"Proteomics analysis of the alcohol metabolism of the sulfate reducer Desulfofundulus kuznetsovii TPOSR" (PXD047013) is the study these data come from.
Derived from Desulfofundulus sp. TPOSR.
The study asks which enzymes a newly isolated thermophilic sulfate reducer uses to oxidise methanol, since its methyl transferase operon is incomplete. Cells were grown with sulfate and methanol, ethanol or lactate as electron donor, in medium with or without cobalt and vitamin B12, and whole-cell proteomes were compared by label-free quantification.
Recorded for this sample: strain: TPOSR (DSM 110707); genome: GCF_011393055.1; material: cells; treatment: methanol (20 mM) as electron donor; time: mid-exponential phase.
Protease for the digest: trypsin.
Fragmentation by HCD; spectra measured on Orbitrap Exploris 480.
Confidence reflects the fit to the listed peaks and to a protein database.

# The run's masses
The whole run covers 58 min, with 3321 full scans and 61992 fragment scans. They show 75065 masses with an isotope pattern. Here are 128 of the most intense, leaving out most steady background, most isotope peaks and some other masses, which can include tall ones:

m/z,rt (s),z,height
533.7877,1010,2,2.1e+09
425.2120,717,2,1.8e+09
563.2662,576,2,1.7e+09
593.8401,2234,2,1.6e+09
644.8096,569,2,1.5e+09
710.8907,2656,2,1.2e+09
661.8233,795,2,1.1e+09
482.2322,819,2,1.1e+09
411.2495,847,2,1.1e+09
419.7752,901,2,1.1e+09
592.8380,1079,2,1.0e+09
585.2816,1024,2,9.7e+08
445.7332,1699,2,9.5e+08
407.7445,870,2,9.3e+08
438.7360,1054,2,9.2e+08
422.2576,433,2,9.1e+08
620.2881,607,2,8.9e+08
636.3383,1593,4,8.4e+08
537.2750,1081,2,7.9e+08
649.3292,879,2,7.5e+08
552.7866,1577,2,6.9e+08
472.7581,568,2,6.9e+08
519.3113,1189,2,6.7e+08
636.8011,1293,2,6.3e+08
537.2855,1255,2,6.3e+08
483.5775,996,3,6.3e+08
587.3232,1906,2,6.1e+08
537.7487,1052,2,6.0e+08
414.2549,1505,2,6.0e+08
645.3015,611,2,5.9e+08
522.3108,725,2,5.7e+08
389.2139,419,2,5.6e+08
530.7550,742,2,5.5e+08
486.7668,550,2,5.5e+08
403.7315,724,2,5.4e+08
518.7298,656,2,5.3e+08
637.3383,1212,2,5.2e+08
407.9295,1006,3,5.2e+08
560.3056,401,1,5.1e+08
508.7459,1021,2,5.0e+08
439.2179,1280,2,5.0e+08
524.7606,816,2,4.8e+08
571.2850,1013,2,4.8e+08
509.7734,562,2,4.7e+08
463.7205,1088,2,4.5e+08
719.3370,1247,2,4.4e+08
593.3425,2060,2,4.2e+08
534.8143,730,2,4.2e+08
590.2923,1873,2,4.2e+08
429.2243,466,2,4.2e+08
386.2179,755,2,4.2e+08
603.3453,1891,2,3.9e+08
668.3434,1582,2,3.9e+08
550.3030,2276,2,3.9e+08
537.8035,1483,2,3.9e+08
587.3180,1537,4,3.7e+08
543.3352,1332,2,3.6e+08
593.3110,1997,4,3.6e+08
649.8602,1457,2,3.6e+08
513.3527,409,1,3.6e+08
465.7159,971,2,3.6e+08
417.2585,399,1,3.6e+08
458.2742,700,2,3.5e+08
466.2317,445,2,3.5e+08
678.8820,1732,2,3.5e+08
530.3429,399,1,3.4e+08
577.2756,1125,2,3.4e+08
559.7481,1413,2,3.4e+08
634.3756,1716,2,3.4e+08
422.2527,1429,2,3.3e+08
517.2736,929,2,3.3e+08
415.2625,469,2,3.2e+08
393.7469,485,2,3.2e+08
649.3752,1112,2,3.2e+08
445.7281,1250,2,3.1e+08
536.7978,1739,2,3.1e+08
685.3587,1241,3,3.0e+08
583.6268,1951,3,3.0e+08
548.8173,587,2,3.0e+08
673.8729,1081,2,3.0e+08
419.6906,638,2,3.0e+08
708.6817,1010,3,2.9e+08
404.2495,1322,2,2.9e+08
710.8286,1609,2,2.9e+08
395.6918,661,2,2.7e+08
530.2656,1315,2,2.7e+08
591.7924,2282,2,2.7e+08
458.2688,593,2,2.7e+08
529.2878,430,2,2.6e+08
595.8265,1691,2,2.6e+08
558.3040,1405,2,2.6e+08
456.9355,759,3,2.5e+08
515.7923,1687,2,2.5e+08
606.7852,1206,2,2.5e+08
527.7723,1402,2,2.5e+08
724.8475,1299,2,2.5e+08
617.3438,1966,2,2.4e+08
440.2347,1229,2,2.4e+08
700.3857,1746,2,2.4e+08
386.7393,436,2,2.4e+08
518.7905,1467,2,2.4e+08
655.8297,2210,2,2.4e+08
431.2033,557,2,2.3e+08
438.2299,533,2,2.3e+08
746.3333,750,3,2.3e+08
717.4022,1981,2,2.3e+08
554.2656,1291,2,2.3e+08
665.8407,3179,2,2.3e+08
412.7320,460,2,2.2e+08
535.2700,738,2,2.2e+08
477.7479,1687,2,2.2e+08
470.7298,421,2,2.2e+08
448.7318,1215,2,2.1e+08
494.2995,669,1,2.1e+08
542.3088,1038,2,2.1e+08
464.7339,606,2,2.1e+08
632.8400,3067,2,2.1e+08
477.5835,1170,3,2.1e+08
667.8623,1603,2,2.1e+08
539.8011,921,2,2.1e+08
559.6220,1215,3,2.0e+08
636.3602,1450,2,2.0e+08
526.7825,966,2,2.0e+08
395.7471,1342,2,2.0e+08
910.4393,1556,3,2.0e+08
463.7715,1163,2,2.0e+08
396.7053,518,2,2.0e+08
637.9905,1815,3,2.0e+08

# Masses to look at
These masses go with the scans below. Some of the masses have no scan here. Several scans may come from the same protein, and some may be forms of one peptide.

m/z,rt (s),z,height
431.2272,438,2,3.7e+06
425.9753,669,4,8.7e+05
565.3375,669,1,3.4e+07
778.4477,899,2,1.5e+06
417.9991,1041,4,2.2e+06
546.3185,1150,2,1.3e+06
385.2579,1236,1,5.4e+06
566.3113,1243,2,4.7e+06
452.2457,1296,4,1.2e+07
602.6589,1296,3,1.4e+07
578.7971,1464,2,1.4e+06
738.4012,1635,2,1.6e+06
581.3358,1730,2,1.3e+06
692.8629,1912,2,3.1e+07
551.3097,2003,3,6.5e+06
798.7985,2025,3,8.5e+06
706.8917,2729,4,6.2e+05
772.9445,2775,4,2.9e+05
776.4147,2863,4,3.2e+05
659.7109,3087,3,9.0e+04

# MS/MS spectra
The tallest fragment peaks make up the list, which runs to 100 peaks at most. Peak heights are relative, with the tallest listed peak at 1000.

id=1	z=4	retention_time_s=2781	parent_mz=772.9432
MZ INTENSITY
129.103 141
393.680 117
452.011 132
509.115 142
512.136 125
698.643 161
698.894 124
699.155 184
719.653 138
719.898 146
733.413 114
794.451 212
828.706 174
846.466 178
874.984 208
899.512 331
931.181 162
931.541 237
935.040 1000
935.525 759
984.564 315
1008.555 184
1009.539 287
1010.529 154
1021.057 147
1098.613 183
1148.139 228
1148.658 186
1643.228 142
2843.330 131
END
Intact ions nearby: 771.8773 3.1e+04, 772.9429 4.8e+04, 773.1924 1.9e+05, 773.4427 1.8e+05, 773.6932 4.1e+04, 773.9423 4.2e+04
Match: VPTPNVSVVDLVAELARPTSKEEINAVLK (probable, 90%)
Source protein: a variant or close relative of Glyceraldehyde-3-phosphate dehydrogenase (SAMN02745219_00963, A0A1M6DLS5, Desulfofundulus thermosubterraneus)
Marked peaks: y16++ 899.512; y17++ 935.040; y18++ 984.564; y20++ 1098.613; y21++ 1148.139; y26+++ 931.181; y26++++ 698.643; b8 794.451; b10 1008.555; y1-H2O 129.103; y26++++ M+1 698.894

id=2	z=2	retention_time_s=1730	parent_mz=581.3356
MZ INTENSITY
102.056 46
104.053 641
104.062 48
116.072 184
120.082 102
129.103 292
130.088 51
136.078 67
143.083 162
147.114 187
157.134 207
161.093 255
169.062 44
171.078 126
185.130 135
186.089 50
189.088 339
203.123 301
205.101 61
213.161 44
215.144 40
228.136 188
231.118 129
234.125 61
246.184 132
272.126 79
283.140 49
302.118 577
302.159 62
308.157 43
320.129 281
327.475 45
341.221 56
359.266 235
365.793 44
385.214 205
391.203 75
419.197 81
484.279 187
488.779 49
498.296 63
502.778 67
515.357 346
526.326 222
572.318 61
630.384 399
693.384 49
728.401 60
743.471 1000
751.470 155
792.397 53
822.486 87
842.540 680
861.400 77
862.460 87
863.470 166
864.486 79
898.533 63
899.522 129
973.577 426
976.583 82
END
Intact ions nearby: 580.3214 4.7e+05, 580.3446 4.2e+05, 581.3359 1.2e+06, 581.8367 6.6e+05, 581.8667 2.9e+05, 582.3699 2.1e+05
Match: STMVIDGVLVK (secure, 99%)
Source protein: Glyceraldehyde-3-phosphate dehydrogenase (SAMN02745219_00963, A0A1M6DLS5, Desulfofundulus thermosubterraneus)
Marked peaks: y1 147.114; y2 246.184; y3 359.266; y5 515.357; y6 630.384; y7 743.471; y8 842.540; y9 973.577; b2 189.088; b3 320.129; b4 419.197; y1-H2O 129.103; y1-NH3 130.088; b2-H2O 171.078; b3-H2O 302.118; a2 161.093; a4 391.203; MV-CO internal 203.123; VI internal 213.161; MV internal 231.118; DGV internal 272.126; imm M 104.053

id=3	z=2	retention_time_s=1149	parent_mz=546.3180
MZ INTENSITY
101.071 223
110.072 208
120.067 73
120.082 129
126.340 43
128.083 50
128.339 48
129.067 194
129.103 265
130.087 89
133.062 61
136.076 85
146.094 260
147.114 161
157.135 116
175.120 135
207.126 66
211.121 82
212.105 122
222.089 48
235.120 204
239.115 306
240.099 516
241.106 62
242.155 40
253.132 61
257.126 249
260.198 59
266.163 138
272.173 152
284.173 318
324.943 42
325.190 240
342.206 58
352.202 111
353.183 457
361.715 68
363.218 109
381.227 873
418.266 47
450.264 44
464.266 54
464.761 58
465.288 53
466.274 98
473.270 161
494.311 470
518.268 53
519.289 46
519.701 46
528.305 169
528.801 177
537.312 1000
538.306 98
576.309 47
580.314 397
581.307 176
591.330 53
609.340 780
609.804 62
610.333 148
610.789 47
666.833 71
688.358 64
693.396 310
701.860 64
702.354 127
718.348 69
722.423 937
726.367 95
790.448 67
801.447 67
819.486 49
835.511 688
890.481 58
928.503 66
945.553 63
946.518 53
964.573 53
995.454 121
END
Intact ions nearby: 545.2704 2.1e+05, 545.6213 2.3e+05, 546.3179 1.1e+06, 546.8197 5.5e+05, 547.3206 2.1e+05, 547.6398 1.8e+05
Match: QQILDLPHK (secure, 99%)
Source protein: Glyceraldehyde-3-phosphate dehydrogenase (SAMN02745219_00963, A0A1M6DLS5, Desulfofundulus thermosubterraneus)
Marked peaks: y1 147.114; y2 284.173; y3 381.227; y4 494.311; y5 609.340; y6 722.423; y6++ 361.715; y7 835.511; b2 257.126; y1-H2O 129.103; y1-NH3 130.087; y2-H2O 266.163; y3-H2O 363.218; y5-H2O 591.330; y8-H2O 945.553; b2-H2O 239.115; b2-NH3 240.099; b3-H2O 352.202; b3-NH3 353.183; b4-H2O 465.288; b5-H2O 580.314; b6-H2O 693.396; b7-H2O 790.448; a1 101.071; p-H2O++ 537.312; PH-CO internal 207.126; PH internal 235.120; ILD internal 342.206; imm H 110.072

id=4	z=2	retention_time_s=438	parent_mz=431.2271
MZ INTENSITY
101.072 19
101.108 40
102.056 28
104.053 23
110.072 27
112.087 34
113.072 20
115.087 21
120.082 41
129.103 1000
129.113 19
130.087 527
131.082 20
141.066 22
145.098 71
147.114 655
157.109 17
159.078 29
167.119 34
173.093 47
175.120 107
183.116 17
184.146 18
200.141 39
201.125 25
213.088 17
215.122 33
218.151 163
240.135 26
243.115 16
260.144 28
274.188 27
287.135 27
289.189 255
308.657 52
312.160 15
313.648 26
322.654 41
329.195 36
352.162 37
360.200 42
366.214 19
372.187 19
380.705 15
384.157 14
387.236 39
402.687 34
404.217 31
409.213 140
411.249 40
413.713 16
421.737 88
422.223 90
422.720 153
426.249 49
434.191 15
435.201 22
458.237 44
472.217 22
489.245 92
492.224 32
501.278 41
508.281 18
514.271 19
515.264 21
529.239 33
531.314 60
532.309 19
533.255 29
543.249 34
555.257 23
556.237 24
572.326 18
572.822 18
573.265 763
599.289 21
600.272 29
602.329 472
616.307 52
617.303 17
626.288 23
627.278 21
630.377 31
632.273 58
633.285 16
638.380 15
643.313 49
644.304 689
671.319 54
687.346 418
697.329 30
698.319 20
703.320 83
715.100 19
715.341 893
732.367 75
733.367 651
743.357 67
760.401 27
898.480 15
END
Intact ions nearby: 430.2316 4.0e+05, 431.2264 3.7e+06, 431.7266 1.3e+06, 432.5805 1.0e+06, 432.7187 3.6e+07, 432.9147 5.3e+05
Match: TAREDAAK (secure, 99%)
Source protein: Glyceraldehyde-3-phosphate dehydrogenase (SAMN02745219_00963, A0A1M6DLS5, Desulfofundulus thermosubterraneus)
Marked peaks: y1 147.114; y2 218.151; y3 289.189; y4 404.217; y5 533.255; y7 760.401; y7++ 380.705; b2 173.093; b3 329.195; b4 458.237; b5 573.265; b5++ 287.135; b6 644.304; b6++ 322.654; b7 715.341; y1-H2O 129.103; y1-NH3 130.087; y2-H2O 200.141; y2-NH3 201.125; y7-NH3++ 372.187; b5-H2O 555.257; b5-NH3 556.237; b6-H2O 626.288; b6-NH3 627.278; b6-H2O++ 313.648; b7-H2O 697.329; b7-NH3 698.319; a2 145.098; a6 616.307; a7 687.346; p-H2O++ 422.223; p-NH3++ 422.720; ARED internal 472.217; imm K 101.108; imm E 102.056; imm R-NH3 112.087; imm R 129.113

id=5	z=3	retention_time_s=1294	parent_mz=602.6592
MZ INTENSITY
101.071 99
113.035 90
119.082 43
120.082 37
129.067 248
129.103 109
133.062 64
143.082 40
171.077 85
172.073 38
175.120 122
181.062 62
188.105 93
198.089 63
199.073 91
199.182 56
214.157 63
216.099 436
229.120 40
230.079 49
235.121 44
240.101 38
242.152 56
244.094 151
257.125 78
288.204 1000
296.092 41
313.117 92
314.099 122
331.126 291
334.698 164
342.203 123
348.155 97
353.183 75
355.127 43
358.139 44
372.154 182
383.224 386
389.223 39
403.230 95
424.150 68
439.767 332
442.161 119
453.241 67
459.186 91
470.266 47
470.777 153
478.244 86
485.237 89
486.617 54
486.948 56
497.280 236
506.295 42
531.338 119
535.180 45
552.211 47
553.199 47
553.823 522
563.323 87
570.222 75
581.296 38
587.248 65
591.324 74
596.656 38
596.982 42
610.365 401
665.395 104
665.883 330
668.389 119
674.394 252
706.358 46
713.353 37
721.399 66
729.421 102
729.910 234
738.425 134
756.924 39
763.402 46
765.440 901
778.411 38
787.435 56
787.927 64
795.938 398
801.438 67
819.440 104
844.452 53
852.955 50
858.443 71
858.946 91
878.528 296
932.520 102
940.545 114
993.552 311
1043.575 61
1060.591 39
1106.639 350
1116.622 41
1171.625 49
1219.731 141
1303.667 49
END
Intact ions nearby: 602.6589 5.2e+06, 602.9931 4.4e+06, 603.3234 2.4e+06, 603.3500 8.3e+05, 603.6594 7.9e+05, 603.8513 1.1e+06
Match: TNDQQILDLPHKDLR (secure, 99%)
Source protein: Glyceraldehyde-3-phosphate dehydrogenase (SAMN02745219_00963, A0A1M6DLS5, Desulfofundulus thermosubterraneus)
Marked peaks: y1 175.120; y2 288.204; y3 403.230; y5 668.389; y5++ 334.698; y6 765.440; y6++ 383.224; y7 878.528; y7++ 439.767; y8 993.552; y8++ 497.280; y9 1106.639; y9++ 553.823; y10 1219.731; y10++ 610.365; y11++ 674.394; y12++ 738.425; y13++ 795.938; y14++ 852.955; b2 216.099; b3 331.126; b4 459.186; b5 587.248; y11-H2O++ 665.395; y11-NH3++ 665.883; y12-H2O++ 729.421; y12-NH3++ 729.910; y14-NH3++ 844.452; b2-H2O 198.089; b2-NH3 199.073; b3-H2O 313.117; b3-NH3 314.099; b4-NH3 442.161; b5-NH3 570.222; a2 188.105; p-H2O+++ 596.656; p-NH3+++ 596.982; QI-CO internal 214.157; LD internal 229.120; ND internal 230.079; PH internal 235.121; QI internal 242.152; DQ internal 244.094; QQ internal 257.125; ILD internal 342.203; NDQ internal 358.139; DQQ internal 372.154; QILD internal 470.266; PHKD internal 478.244; DQQI internal 485.237; PHKDL internal 591.324; imm Q 101.071

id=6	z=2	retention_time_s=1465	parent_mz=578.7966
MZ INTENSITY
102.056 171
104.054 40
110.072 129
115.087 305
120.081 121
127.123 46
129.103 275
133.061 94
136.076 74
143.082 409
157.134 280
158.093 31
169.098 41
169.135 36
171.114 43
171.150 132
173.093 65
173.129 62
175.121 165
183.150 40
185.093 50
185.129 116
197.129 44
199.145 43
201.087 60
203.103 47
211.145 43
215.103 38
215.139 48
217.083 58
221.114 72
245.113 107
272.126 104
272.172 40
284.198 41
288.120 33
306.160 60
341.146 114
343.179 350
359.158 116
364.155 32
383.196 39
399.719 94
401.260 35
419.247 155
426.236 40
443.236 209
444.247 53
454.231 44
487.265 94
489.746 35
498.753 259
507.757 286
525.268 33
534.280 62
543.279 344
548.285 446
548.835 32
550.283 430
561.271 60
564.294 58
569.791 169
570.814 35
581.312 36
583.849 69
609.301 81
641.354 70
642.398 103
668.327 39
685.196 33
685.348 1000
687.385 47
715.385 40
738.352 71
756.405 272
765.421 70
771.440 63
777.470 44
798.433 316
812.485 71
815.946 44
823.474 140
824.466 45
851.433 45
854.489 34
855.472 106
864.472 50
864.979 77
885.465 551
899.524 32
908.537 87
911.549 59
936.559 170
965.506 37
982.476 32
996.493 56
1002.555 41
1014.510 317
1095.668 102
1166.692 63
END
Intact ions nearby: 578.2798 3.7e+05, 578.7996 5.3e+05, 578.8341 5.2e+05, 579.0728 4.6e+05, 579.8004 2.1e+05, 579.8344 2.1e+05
Match: VDGHTVEIMR (secure, 98%)
Source protein: Anti-sigma-W factor RsiW (SAMN02745219_02079, A0A1M6HQJ3, Desulfofundulus thermosubterraneus)
Marked peaks: y1 175.121; y2 306.160; y3 419.247; y4 548.285; y7 885.465; y7++ 443.236; b2 215.103; b3 272.126; b6 609.301; b7 738.352; b8 851.433; b9 982.476; y1-NH3 158.093; a6 581.312; p-H2O++ 569.791; imm E 102.056; imm M 104.054; imm H 110.072

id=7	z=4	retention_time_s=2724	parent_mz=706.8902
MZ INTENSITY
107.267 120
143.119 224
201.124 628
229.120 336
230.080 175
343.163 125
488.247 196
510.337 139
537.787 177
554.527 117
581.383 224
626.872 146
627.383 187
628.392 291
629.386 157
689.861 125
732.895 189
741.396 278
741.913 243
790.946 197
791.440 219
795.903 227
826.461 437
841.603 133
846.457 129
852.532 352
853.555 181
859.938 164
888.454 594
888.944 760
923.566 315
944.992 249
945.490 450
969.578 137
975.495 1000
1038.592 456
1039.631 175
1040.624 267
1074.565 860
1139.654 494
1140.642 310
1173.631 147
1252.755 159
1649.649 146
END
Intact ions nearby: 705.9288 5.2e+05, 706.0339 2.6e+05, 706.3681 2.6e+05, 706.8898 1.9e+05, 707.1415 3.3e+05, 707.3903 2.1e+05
Match: AALNHPELEVVAVNDLTDAGTLAHLLK (secure, 99%)
Source protein: Glyceraldehyde-3-phosphate dehydrogenase (SAMN02745219_00963, A0A1M6DLS5, Desulfofundulus thermosubterraneus)
Marked peaks: y4 510.337; y5 581.383; y8 852.532; y9 923.566; y10 1038.592; y11 1139.654; y12 1252.755; y12++ 626.872; y14++ 741.396; y15++ 790.946; y16++ 826.461; b8 846.457; b9 975.495; b9++ 488.247; b10 1074.565; b10++ 537.787; b11 1173.631; y14-NH3++ 732.895; EV-CO internal 201.124; EV internal 229.120; ND internal 230.080; NDL internal 343.163; y15++ M+1 791.440

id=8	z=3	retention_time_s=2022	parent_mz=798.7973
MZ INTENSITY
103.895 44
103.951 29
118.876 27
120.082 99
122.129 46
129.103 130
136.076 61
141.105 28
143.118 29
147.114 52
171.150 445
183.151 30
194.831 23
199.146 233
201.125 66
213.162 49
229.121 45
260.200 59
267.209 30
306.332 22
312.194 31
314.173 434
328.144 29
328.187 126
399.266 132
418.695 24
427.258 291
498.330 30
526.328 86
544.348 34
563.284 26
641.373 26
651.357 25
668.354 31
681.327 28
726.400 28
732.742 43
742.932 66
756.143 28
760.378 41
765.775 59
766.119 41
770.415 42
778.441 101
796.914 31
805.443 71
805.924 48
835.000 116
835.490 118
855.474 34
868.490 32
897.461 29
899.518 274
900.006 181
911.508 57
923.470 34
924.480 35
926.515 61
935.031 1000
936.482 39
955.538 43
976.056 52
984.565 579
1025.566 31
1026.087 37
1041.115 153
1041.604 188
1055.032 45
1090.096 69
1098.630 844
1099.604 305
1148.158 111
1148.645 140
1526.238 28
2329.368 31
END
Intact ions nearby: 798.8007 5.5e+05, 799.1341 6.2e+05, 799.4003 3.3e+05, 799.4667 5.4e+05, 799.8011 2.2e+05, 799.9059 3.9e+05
Against scan 1, the neutral mass is about 694.37 Da lighter. The peaks in common include that scan's y16++, y17++, y18++, y20++ and y21++. Shifted by that mass: that scan's b10 to 314.173 (b3 here).
Match: VVDLVAELARPTSKEEINAVLK (secure, 99%)
Source protein: a variant or close relative of Glyceraldehyde-3-phosphate dehydrogenase (SAMN02745219_00963, A0A1M6DLS5, Desulfofundulus thermosubterraneus)
Marked peaks: y1 147.114; y2 260.200; y5 544.348; y13++ 742.932; y14++ 778.441; y15++ 835.000; y16++ 899.518; y17++ 935.031; y18++ 984.565; y19++ 1041.115; y20++ 1098.630; y21++ 1148.158; y21+++ 765.775; b2 199.146; b3 314.173; b4 427.258; b5 526.328; b7 726.400; y1-H2O 129.103; y17-NH3++ 926.515; y18-NH3++ 976.056; y20-NH3++ 1090.096; a2 171.150; a4 399.266; a5 498.330; DL-CO internal 201.125; LV internal 213.162; DL internal 229.121; VDL internal 328.187

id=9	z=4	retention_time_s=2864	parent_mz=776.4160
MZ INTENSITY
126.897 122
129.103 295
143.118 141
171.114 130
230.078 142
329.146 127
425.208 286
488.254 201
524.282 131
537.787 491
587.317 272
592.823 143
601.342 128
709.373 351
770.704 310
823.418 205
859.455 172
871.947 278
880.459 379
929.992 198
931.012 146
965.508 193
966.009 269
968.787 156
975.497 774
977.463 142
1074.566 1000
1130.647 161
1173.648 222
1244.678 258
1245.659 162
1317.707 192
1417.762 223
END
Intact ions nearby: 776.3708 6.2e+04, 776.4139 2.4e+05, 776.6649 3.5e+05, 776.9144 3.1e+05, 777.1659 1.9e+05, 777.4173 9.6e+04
Compared with scan 7, the neutral mass is about 278.10 Da heavier. The peaks in common include scan 7's b9, b9++, b10, b10++ and b11. Shifted by that mass, divided by the ion's charge: scan 7's y8 to 1130.647 (y10 here), y11 to 1417.762 (y13 here), y14++ to 880.459 (y16++ here), y15++ to 929.992 (y17++ here), y16++ to 965.508 (y18++ here).
Match: AALNHPELEVVAVNDLTDAGTLAHLLKYD (probable, 90%)
Source protein: Glyceraldehyde-3-phosphate dehydrogenase (SAMN02745219_00963, A0A1M6DLS5, Desulfofundulus thermosubterraneus)
Marked peaks: y3 425.208; y10 1130.647; y11++ 601.342; y13 1417.762; y13++ 709.373; y15++ 823.418; y16++ 880.459; y17++ 929.992; y18++ 965.508; b9 975.497; b9++ 488.254; b10 1074.566; b10++ 537.787; b11 1173.648; b11++ 587.317; b12 1244.678; y11-NH3++ 592.823; y16-NH3++ 871.947; VA-CO internal 143.118; VA internal 171.114; ND internal 230.078; VND internal 329.146; y18++ M+1 966.009

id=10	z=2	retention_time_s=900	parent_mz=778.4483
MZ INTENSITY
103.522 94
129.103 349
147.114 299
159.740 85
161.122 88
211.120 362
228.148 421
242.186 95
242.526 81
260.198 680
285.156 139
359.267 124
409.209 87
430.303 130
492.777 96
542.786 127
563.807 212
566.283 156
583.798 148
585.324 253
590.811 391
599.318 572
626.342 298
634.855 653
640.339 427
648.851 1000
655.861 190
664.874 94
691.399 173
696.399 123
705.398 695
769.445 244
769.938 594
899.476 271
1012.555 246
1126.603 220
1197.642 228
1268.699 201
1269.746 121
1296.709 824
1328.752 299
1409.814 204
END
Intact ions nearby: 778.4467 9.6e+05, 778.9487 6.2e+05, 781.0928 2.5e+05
Match: ARPTSKEEINAVLK (probable, 90%)
Source protein: a variant or close relative of Glyceraldehyde-3-phosphate dehydrogenase (SAMN02745219_00963, A0A1M6DLS5, Desulfofundulus thermosubterraneus)
Marked peaks: y1 147.114; y2 260.198; y3 359.267; y4 430.303; y12 1328.752; y12++ 664.874; b2 228.148; b8 899.476; b9 1012.555; b10 1126.603; b10++ 563.807; b11 1197.642; b11++ 599.318; b12 1296.709; b12++ 648.851; b13 1409.814; b13++ 705.398; y1-H2O 129.103; y2-H2O 242.186; y12-H2O++ 655.861; b2-NH3 211.120; b11-NH3++ 590.811; b12-NH3++ 640.339; b13-H2O++ 696.399; a12 1268.699; p-H2O++ 769.445; p-NH3++ 769.938; NAV internal 285.156

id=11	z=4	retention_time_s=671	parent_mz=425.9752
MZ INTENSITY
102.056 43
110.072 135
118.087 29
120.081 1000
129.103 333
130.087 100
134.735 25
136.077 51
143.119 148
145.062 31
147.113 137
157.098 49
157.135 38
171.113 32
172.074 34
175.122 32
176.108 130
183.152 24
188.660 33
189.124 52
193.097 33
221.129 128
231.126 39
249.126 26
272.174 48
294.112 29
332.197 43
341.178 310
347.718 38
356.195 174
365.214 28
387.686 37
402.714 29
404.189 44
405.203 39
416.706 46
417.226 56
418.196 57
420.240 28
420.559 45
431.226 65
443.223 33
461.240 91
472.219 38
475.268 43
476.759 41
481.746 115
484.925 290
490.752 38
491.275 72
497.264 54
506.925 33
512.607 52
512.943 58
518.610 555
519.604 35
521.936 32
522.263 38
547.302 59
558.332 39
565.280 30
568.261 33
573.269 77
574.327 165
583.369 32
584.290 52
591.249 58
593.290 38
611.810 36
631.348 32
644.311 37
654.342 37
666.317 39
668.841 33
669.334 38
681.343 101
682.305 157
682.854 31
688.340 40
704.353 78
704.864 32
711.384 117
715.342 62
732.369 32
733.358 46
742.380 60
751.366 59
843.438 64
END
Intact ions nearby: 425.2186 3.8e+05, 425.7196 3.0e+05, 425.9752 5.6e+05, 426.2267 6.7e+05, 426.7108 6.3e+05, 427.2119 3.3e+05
Match: FTAREDAAKHLEGGAK (secure, 99%)
Source protein: Glyceraldehyde-3-phosphate dehydrogenase (SAMN02745219_00963, A0A1M6DLS5, Desulfofundulus thermosubterraneus)
Marked peaks: y1 147.113; y4 332.197; y5 461.240; y5++ 231.126; y6 574.327; y7 711.384; y7++ 356.195; y8++ 420.240; y10++ 491.275; y14+++ 484.925; y15+++ 518.610; b2 249.126; b14++ 742.380; y1-H2O 129.103; y1-NH3 130.087; y5-H2O 443.223; y13-NH3++ 682.854; b11-H2O++ 611.810; b13-H2O++ 704.864; b14-H2O++ 733.358; a2 221.129; ARED internal 472.219; imm E 102.056; imm H 110.072; imm F 120.081

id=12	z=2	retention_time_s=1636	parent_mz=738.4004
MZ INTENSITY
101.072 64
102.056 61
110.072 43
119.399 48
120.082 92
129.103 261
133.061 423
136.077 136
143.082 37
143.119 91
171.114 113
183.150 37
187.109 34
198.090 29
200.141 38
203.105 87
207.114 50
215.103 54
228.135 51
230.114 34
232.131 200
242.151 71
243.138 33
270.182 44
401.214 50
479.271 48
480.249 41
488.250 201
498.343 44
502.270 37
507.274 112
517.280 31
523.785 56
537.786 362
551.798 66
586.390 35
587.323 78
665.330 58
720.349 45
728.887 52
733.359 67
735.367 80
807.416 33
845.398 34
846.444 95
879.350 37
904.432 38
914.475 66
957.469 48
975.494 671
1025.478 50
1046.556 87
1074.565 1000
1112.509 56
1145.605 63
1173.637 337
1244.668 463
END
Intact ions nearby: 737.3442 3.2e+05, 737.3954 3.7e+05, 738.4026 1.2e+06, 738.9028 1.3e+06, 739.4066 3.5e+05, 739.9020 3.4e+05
Against scan 7, this peptide measures about 1348.75 Da lighter. The peaks in common include that scan's b8, b9, b9++, b10, b10++ and b11.
Match: AALNHPELEVVAVN (secure, 99%)
Source protein: Glyceraldehyde-3-phosphate dehydrogenase (SAMN02745219_00963, A0A1M6DLS5, Desulfofundulus thermosubterraneus)
Marked peaks: y1 133.061; y2 232.131; b2 143.082; b5 507.274; b7 733.359; b8 846.444; b9 975.494; b9++ 488.250; b10 1074.565; b10++ 537.786; b11 1173.637; b11++ 587.323; b12 1244.668; y2-NH3 215.103; a5 479.271; VA-CO internal 143.119; VA internal 171.114; LN-CO internal 200.141; LN internal 228.135; VVA internal 270.182; imm E 102.056; imm H 110.072

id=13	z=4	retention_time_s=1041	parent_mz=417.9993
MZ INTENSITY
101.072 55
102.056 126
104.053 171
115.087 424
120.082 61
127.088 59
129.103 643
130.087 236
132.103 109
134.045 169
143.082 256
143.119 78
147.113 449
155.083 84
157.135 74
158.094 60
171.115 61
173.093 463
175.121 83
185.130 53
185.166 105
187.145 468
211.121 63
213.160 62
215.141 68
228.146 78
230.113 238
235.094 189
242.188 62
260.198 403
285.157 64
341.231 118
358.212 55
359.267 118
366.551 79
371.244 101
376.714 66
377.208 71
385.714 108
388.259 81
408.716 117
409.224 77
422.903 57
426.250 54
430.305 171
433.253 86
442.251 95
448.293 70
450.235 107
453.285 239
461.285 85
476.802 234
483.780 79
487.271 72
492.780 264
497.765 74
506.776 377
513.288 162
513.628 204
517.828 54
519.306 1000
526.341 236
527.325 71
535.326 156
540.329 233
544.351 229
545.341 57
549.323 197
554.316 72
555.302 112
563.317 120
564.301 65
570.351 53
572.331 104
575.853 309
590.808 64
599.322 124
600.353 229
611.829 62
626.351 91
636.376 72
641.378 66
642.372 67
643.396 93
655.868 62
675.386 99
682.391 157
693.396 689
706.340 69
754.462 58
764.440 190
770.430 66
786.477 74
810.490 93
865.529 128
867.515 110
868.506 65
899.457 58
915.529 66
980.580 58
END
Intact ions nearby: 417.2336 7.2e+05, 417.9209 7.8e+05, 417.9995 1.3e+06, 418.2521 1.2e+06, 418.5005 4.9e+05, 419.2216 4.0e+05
Compared with scan 10, this peptide measures about 113.09 Da heavier. Recurring here: that scan's y1, y2, y3 and y4. Moved by the same mass, divided by the ion's charge: that scan's b2 to 341.231 (b3 here), b11++ to 655.868 (b12++ here).
Match: LARPTSKEEINAVLK (secure, 99%)
Source protein: a variant or close relative of Glyceraldehyde-3-phosphate dehydrogenase (SAMN02745219_00963, A0A1M6DLS5, Desulfofundulus thermosubterraneus)
Marked peaks: y1 147.113; y2 260.198; y3 359.267; y4 430.305; y5 544.351; y7 786.477; y8 915.529; y14+++ 519.306; b2 185.130; b3 341.231; b7 754.462; b8++ 442.251; b9++ 506.776; b10++ 563.317; b12++ 655.868; y1-H2O 129.103; y1-NH3 130.087; y2-H2O 242.188; y5-NH3 527.325; b8-H2O++ 433.253; b9-H2O++ 497.765; b10-H2O++ 554.316; b11-NH3++ 611.829; a2 157.135; NAV internal 285.157; ARPT internal 426.250; imm E 102.056

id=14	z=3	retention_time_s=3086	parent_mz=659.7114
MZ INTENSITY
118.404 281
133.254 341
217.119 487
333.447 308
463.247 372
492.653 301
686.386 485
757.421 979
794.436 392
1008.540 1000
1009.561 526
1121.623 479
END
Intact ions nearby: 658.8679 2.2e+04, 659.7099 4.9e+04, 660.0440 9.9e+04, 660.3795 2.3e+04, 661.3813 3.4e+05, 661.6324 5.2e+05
Match: VPTPNVSVVDLVAELARPT (probable, 90%)
Source protein: Glyceraldehyde-3-phosphate dehydrogenase (SAMN02745219_00963, A0A1M6DLS5, Desulfofundulus thermosubterraneus)
Marked peaks: y2 217.119; y6 686.386; y7 757.421; b8 794.436; b10 1008.540; b11 1121.623

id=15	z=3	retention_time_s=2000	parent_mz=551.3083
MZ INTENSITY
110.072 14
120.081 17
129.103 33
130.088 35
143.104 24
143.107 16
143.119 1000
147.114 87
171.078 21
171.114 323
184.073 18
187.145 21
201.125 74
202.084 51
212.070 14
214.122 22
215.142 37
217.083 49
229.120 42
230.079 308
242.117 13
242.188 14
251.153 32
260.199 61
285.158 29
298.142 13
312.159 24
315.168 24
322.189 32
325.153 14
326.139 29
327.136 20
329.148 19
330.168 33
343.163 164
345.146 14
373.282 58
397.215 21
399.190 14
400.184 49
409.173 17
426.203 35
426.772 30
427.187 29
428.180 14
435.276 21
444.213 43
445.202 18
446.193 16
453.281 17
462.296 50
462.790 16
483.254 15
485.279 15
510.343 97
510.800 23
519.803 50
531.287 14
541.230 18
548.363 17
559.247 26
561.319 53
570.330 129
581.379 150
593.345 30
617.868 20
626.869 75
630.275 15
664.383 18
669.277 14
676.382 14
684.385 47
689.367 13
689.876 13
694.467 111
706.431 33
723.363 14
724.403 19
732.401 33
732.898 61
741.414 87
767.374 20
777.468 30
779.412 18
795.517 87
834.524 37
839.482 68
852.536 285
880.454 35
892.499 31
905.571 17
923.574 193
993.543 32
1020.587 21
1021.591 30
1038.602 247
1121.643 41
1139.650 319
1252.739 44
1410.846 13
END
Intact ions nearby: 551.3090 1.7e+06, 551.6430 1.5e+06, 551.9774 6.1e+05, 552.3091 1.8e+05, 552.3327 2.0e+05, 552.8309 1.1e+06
Relative to scan 7, this peptide measures about 1172.63 Da lighter. The peaks in common include scan 7's y4, y5, y8, y9, y10, y11, y12 and y12++.
Match: AVNDLTDAGTLAHLLK (secure, 99%)
Source protein: Glyceraldehyde-3-phosphate dehydrogenase (SAMN02745219_00963, A0A1M6DLS5, Desulfofundulus thermosubterraneus)
Marked peaks: y1 147.114; y2 260.199; y3 373.282; y3++ 187.145; y4 510.343; y5 581.379; y6 694.467; y7 795.517; y8 852.536; y8++ 426.772; y9 923.574; y9++ 462.296; y10 1038.602; y10++ 519.803; y11 1139.650; y11++ 570.330; y12 1252.739; y12++ 626.869; y13++ 684.385; y14++ 741.414; b2 171.114; b3 285.158; b4 400.184; y1-H2O 129.103; y1-NH3 130.088; y2-H2O 242.188; y8-H2O 834.524; y9-H2O 905.571; y9-H2O++ 453.281; y10-H2O 1020.587; y10-H2O++ 510.800; y11-H2O 1121.643; y11-H2O++ 561.319; y12-H2O++ 617.868; y14-H2O++ 732.401; y14-NH3++ 732.898; a2 143.119; DL-CO internal 201.125; ND-CO internal 202.084; VN internal 214.122; LT internal 215.142; TD internal 217.083; DL internal 229.120; ND internal 230.079; HL internal 251.153; DLT-H2O internal 312.159; LAH internal 322.189; VND internal 329.148; DLT internal 330.168; NDL internal 343.163; LAHL internal 435.276; NDLT internal 444.213; imm H 110.072

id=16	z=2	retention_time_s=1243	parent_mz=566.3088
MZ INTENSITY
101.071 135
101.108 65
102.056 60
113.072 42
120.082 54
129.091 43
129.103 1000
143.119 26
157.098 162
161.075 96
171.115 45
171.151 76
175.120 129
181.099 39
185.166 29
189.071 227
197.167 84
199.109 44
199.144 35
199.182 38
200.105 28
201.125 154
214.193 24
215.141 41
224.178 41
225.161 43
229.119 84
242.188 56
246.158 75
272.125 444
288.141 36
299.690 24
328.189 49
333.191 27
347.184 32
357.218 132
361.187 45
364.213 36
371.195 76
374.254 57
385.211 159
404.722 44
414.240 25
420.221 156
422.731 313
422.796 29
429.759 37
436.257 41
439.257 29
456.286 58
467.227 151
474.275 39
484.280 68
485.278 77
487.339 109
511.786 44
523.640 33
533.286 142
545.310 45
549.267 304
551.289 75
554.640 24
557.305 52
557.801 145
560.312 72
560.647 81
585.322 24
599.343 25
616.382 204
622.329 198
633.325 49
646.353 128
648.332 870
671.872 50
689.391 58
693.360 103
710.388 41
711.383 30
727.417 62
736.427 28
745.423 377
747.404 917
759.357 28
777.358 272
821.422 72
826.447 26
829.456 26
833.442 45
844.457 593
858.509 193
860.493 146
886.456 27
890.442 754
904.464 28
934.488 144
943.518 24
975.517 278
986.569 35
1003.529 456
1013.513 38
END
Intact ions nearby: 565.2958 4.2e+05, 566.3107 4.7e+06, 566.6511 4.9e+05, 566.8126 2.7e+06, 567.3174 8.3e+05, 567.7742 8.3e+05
Match: GVDIVVESTGR (secure, 99%)
Source protein: Glyceraldehyde-3-phosphate dehydrogenase (SAMN02745219_00963, A0A1M6DLS5, Desulfofundulus thermosubterraneus)
Marked peaks: y1 175.120; y3 333.191; y4 420.221; y5 549.267; y6 648.332; y7 747.404; y8 860.493; y9 975.517; b2 157.098; b3 272.125; b4 385.211; b5 484.280; a2 129.103; a4 357.218; a5 456.286; p-H2O++ 557.305; p-NH3++ 557.801; VDI internal 328.189; imm E 102.056

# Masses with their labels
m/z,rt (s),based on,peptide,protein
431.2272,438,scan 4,TAREDAAK,Glyceraldehyde-3-phosphate dehydrogenase (A0A1M6DLS5)
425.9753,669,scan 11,FTAREDAAKHLEGGAK,Glyceraldehyde-3-phosphate dehydrogenase (A0A1M6DLS5)
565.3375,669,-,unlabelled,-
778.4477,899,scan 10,ARPTSKEEINAVLK,a variant or close relative of Glyceraldehyde-3-phosphate dehydrogenase (A0A1M6DLS5)
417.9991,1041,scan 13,LARPTSKEEINAVLK,a variant or close relative of Glyceraldehyde-3-phosphate dehydrogenase (A0A1M6DLS5)
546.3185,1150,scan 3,QQILDLPHK,Glyceraldehyde-3-phosphate dehydrogenase (A0A1M6DLS5)
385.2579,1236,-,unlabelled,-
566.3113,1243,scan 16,GVDIVVESTGR,Glyceraldehyde-3-phosphate dehydrogenase (A0A1M6DLS5)
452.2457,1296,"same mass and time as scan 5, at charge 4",TNDQQILDLPHKDLR,Glyceraldehyde-3-phosphate dehydrogenase (A0A1M6DLS5)
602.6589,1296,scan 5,TNDQQILDLPHKDLR,Glyceraldehyde-3-phosphate dehydrogenase (A0A1M6DLS5)
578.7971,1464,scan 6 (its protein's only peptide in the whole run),VDGHTVEIMR,Anti-sigma-W factor RsiW (A0A1M6HQJ3) (rests on one peptide)
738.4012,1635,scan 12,AALNHPELEVVAVN,Glyceraldehyde-3-phosphate dehydrogenase (A0A1M6DLS5)
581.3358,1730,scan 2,STMVIDGVLVK,Glyceraldehyde-3-phosphate dehydrogenase (A0A1M6DLS5)
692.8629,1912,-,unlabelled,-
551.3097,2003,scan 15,AVNDLTDAGTLAHLLK,Glyceraldehyde-3-phosphate dehydrogenase (A0A1M6DLS5)
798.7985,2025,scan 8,VVDLVAELARPTSKEEINAVLK,a variant or close relative of Glyceraldehyde-3-phosphate dehydrogenase (A0A1M6DLS5)
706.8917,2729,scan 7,AALNHPELEVVAVNDLTDAGTLAHLLK,Glyceraldehyde-3-phosphate dehydrogenase (A0A1M6DLS5)
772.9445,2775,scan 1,VPTPNVSVVDLVAELARPTSKEEINAVLK,a variant or close relative of Glyceraldehyde-3-phosphate dehydrogenase (A0A1M6DLS5)
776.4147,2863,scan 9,AALNHPELEVVAVNDLTDAGTLAHLLKYD,Glyceraldehyde-3-phosphate dehydrogenase (A0A1M6DLS5)
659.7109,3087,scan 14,VPTPNVSVVDLVAELARPT,Glyceraldehyde-3-phosphate dehydrogenase (A0A1M6DLS5)

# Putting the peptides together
- Scans 1, 2, 3, 4, 5, 7, 8, 9, 10, 11, 12, 13, 14, 15 and 16: 15 peptides of Glyceraldehyde-3-phosphate dehydrogenase (SAMN02745219_00963, A0A1M6DLS5, Desulfofundulus thermosubterraneus) or of its close relatives.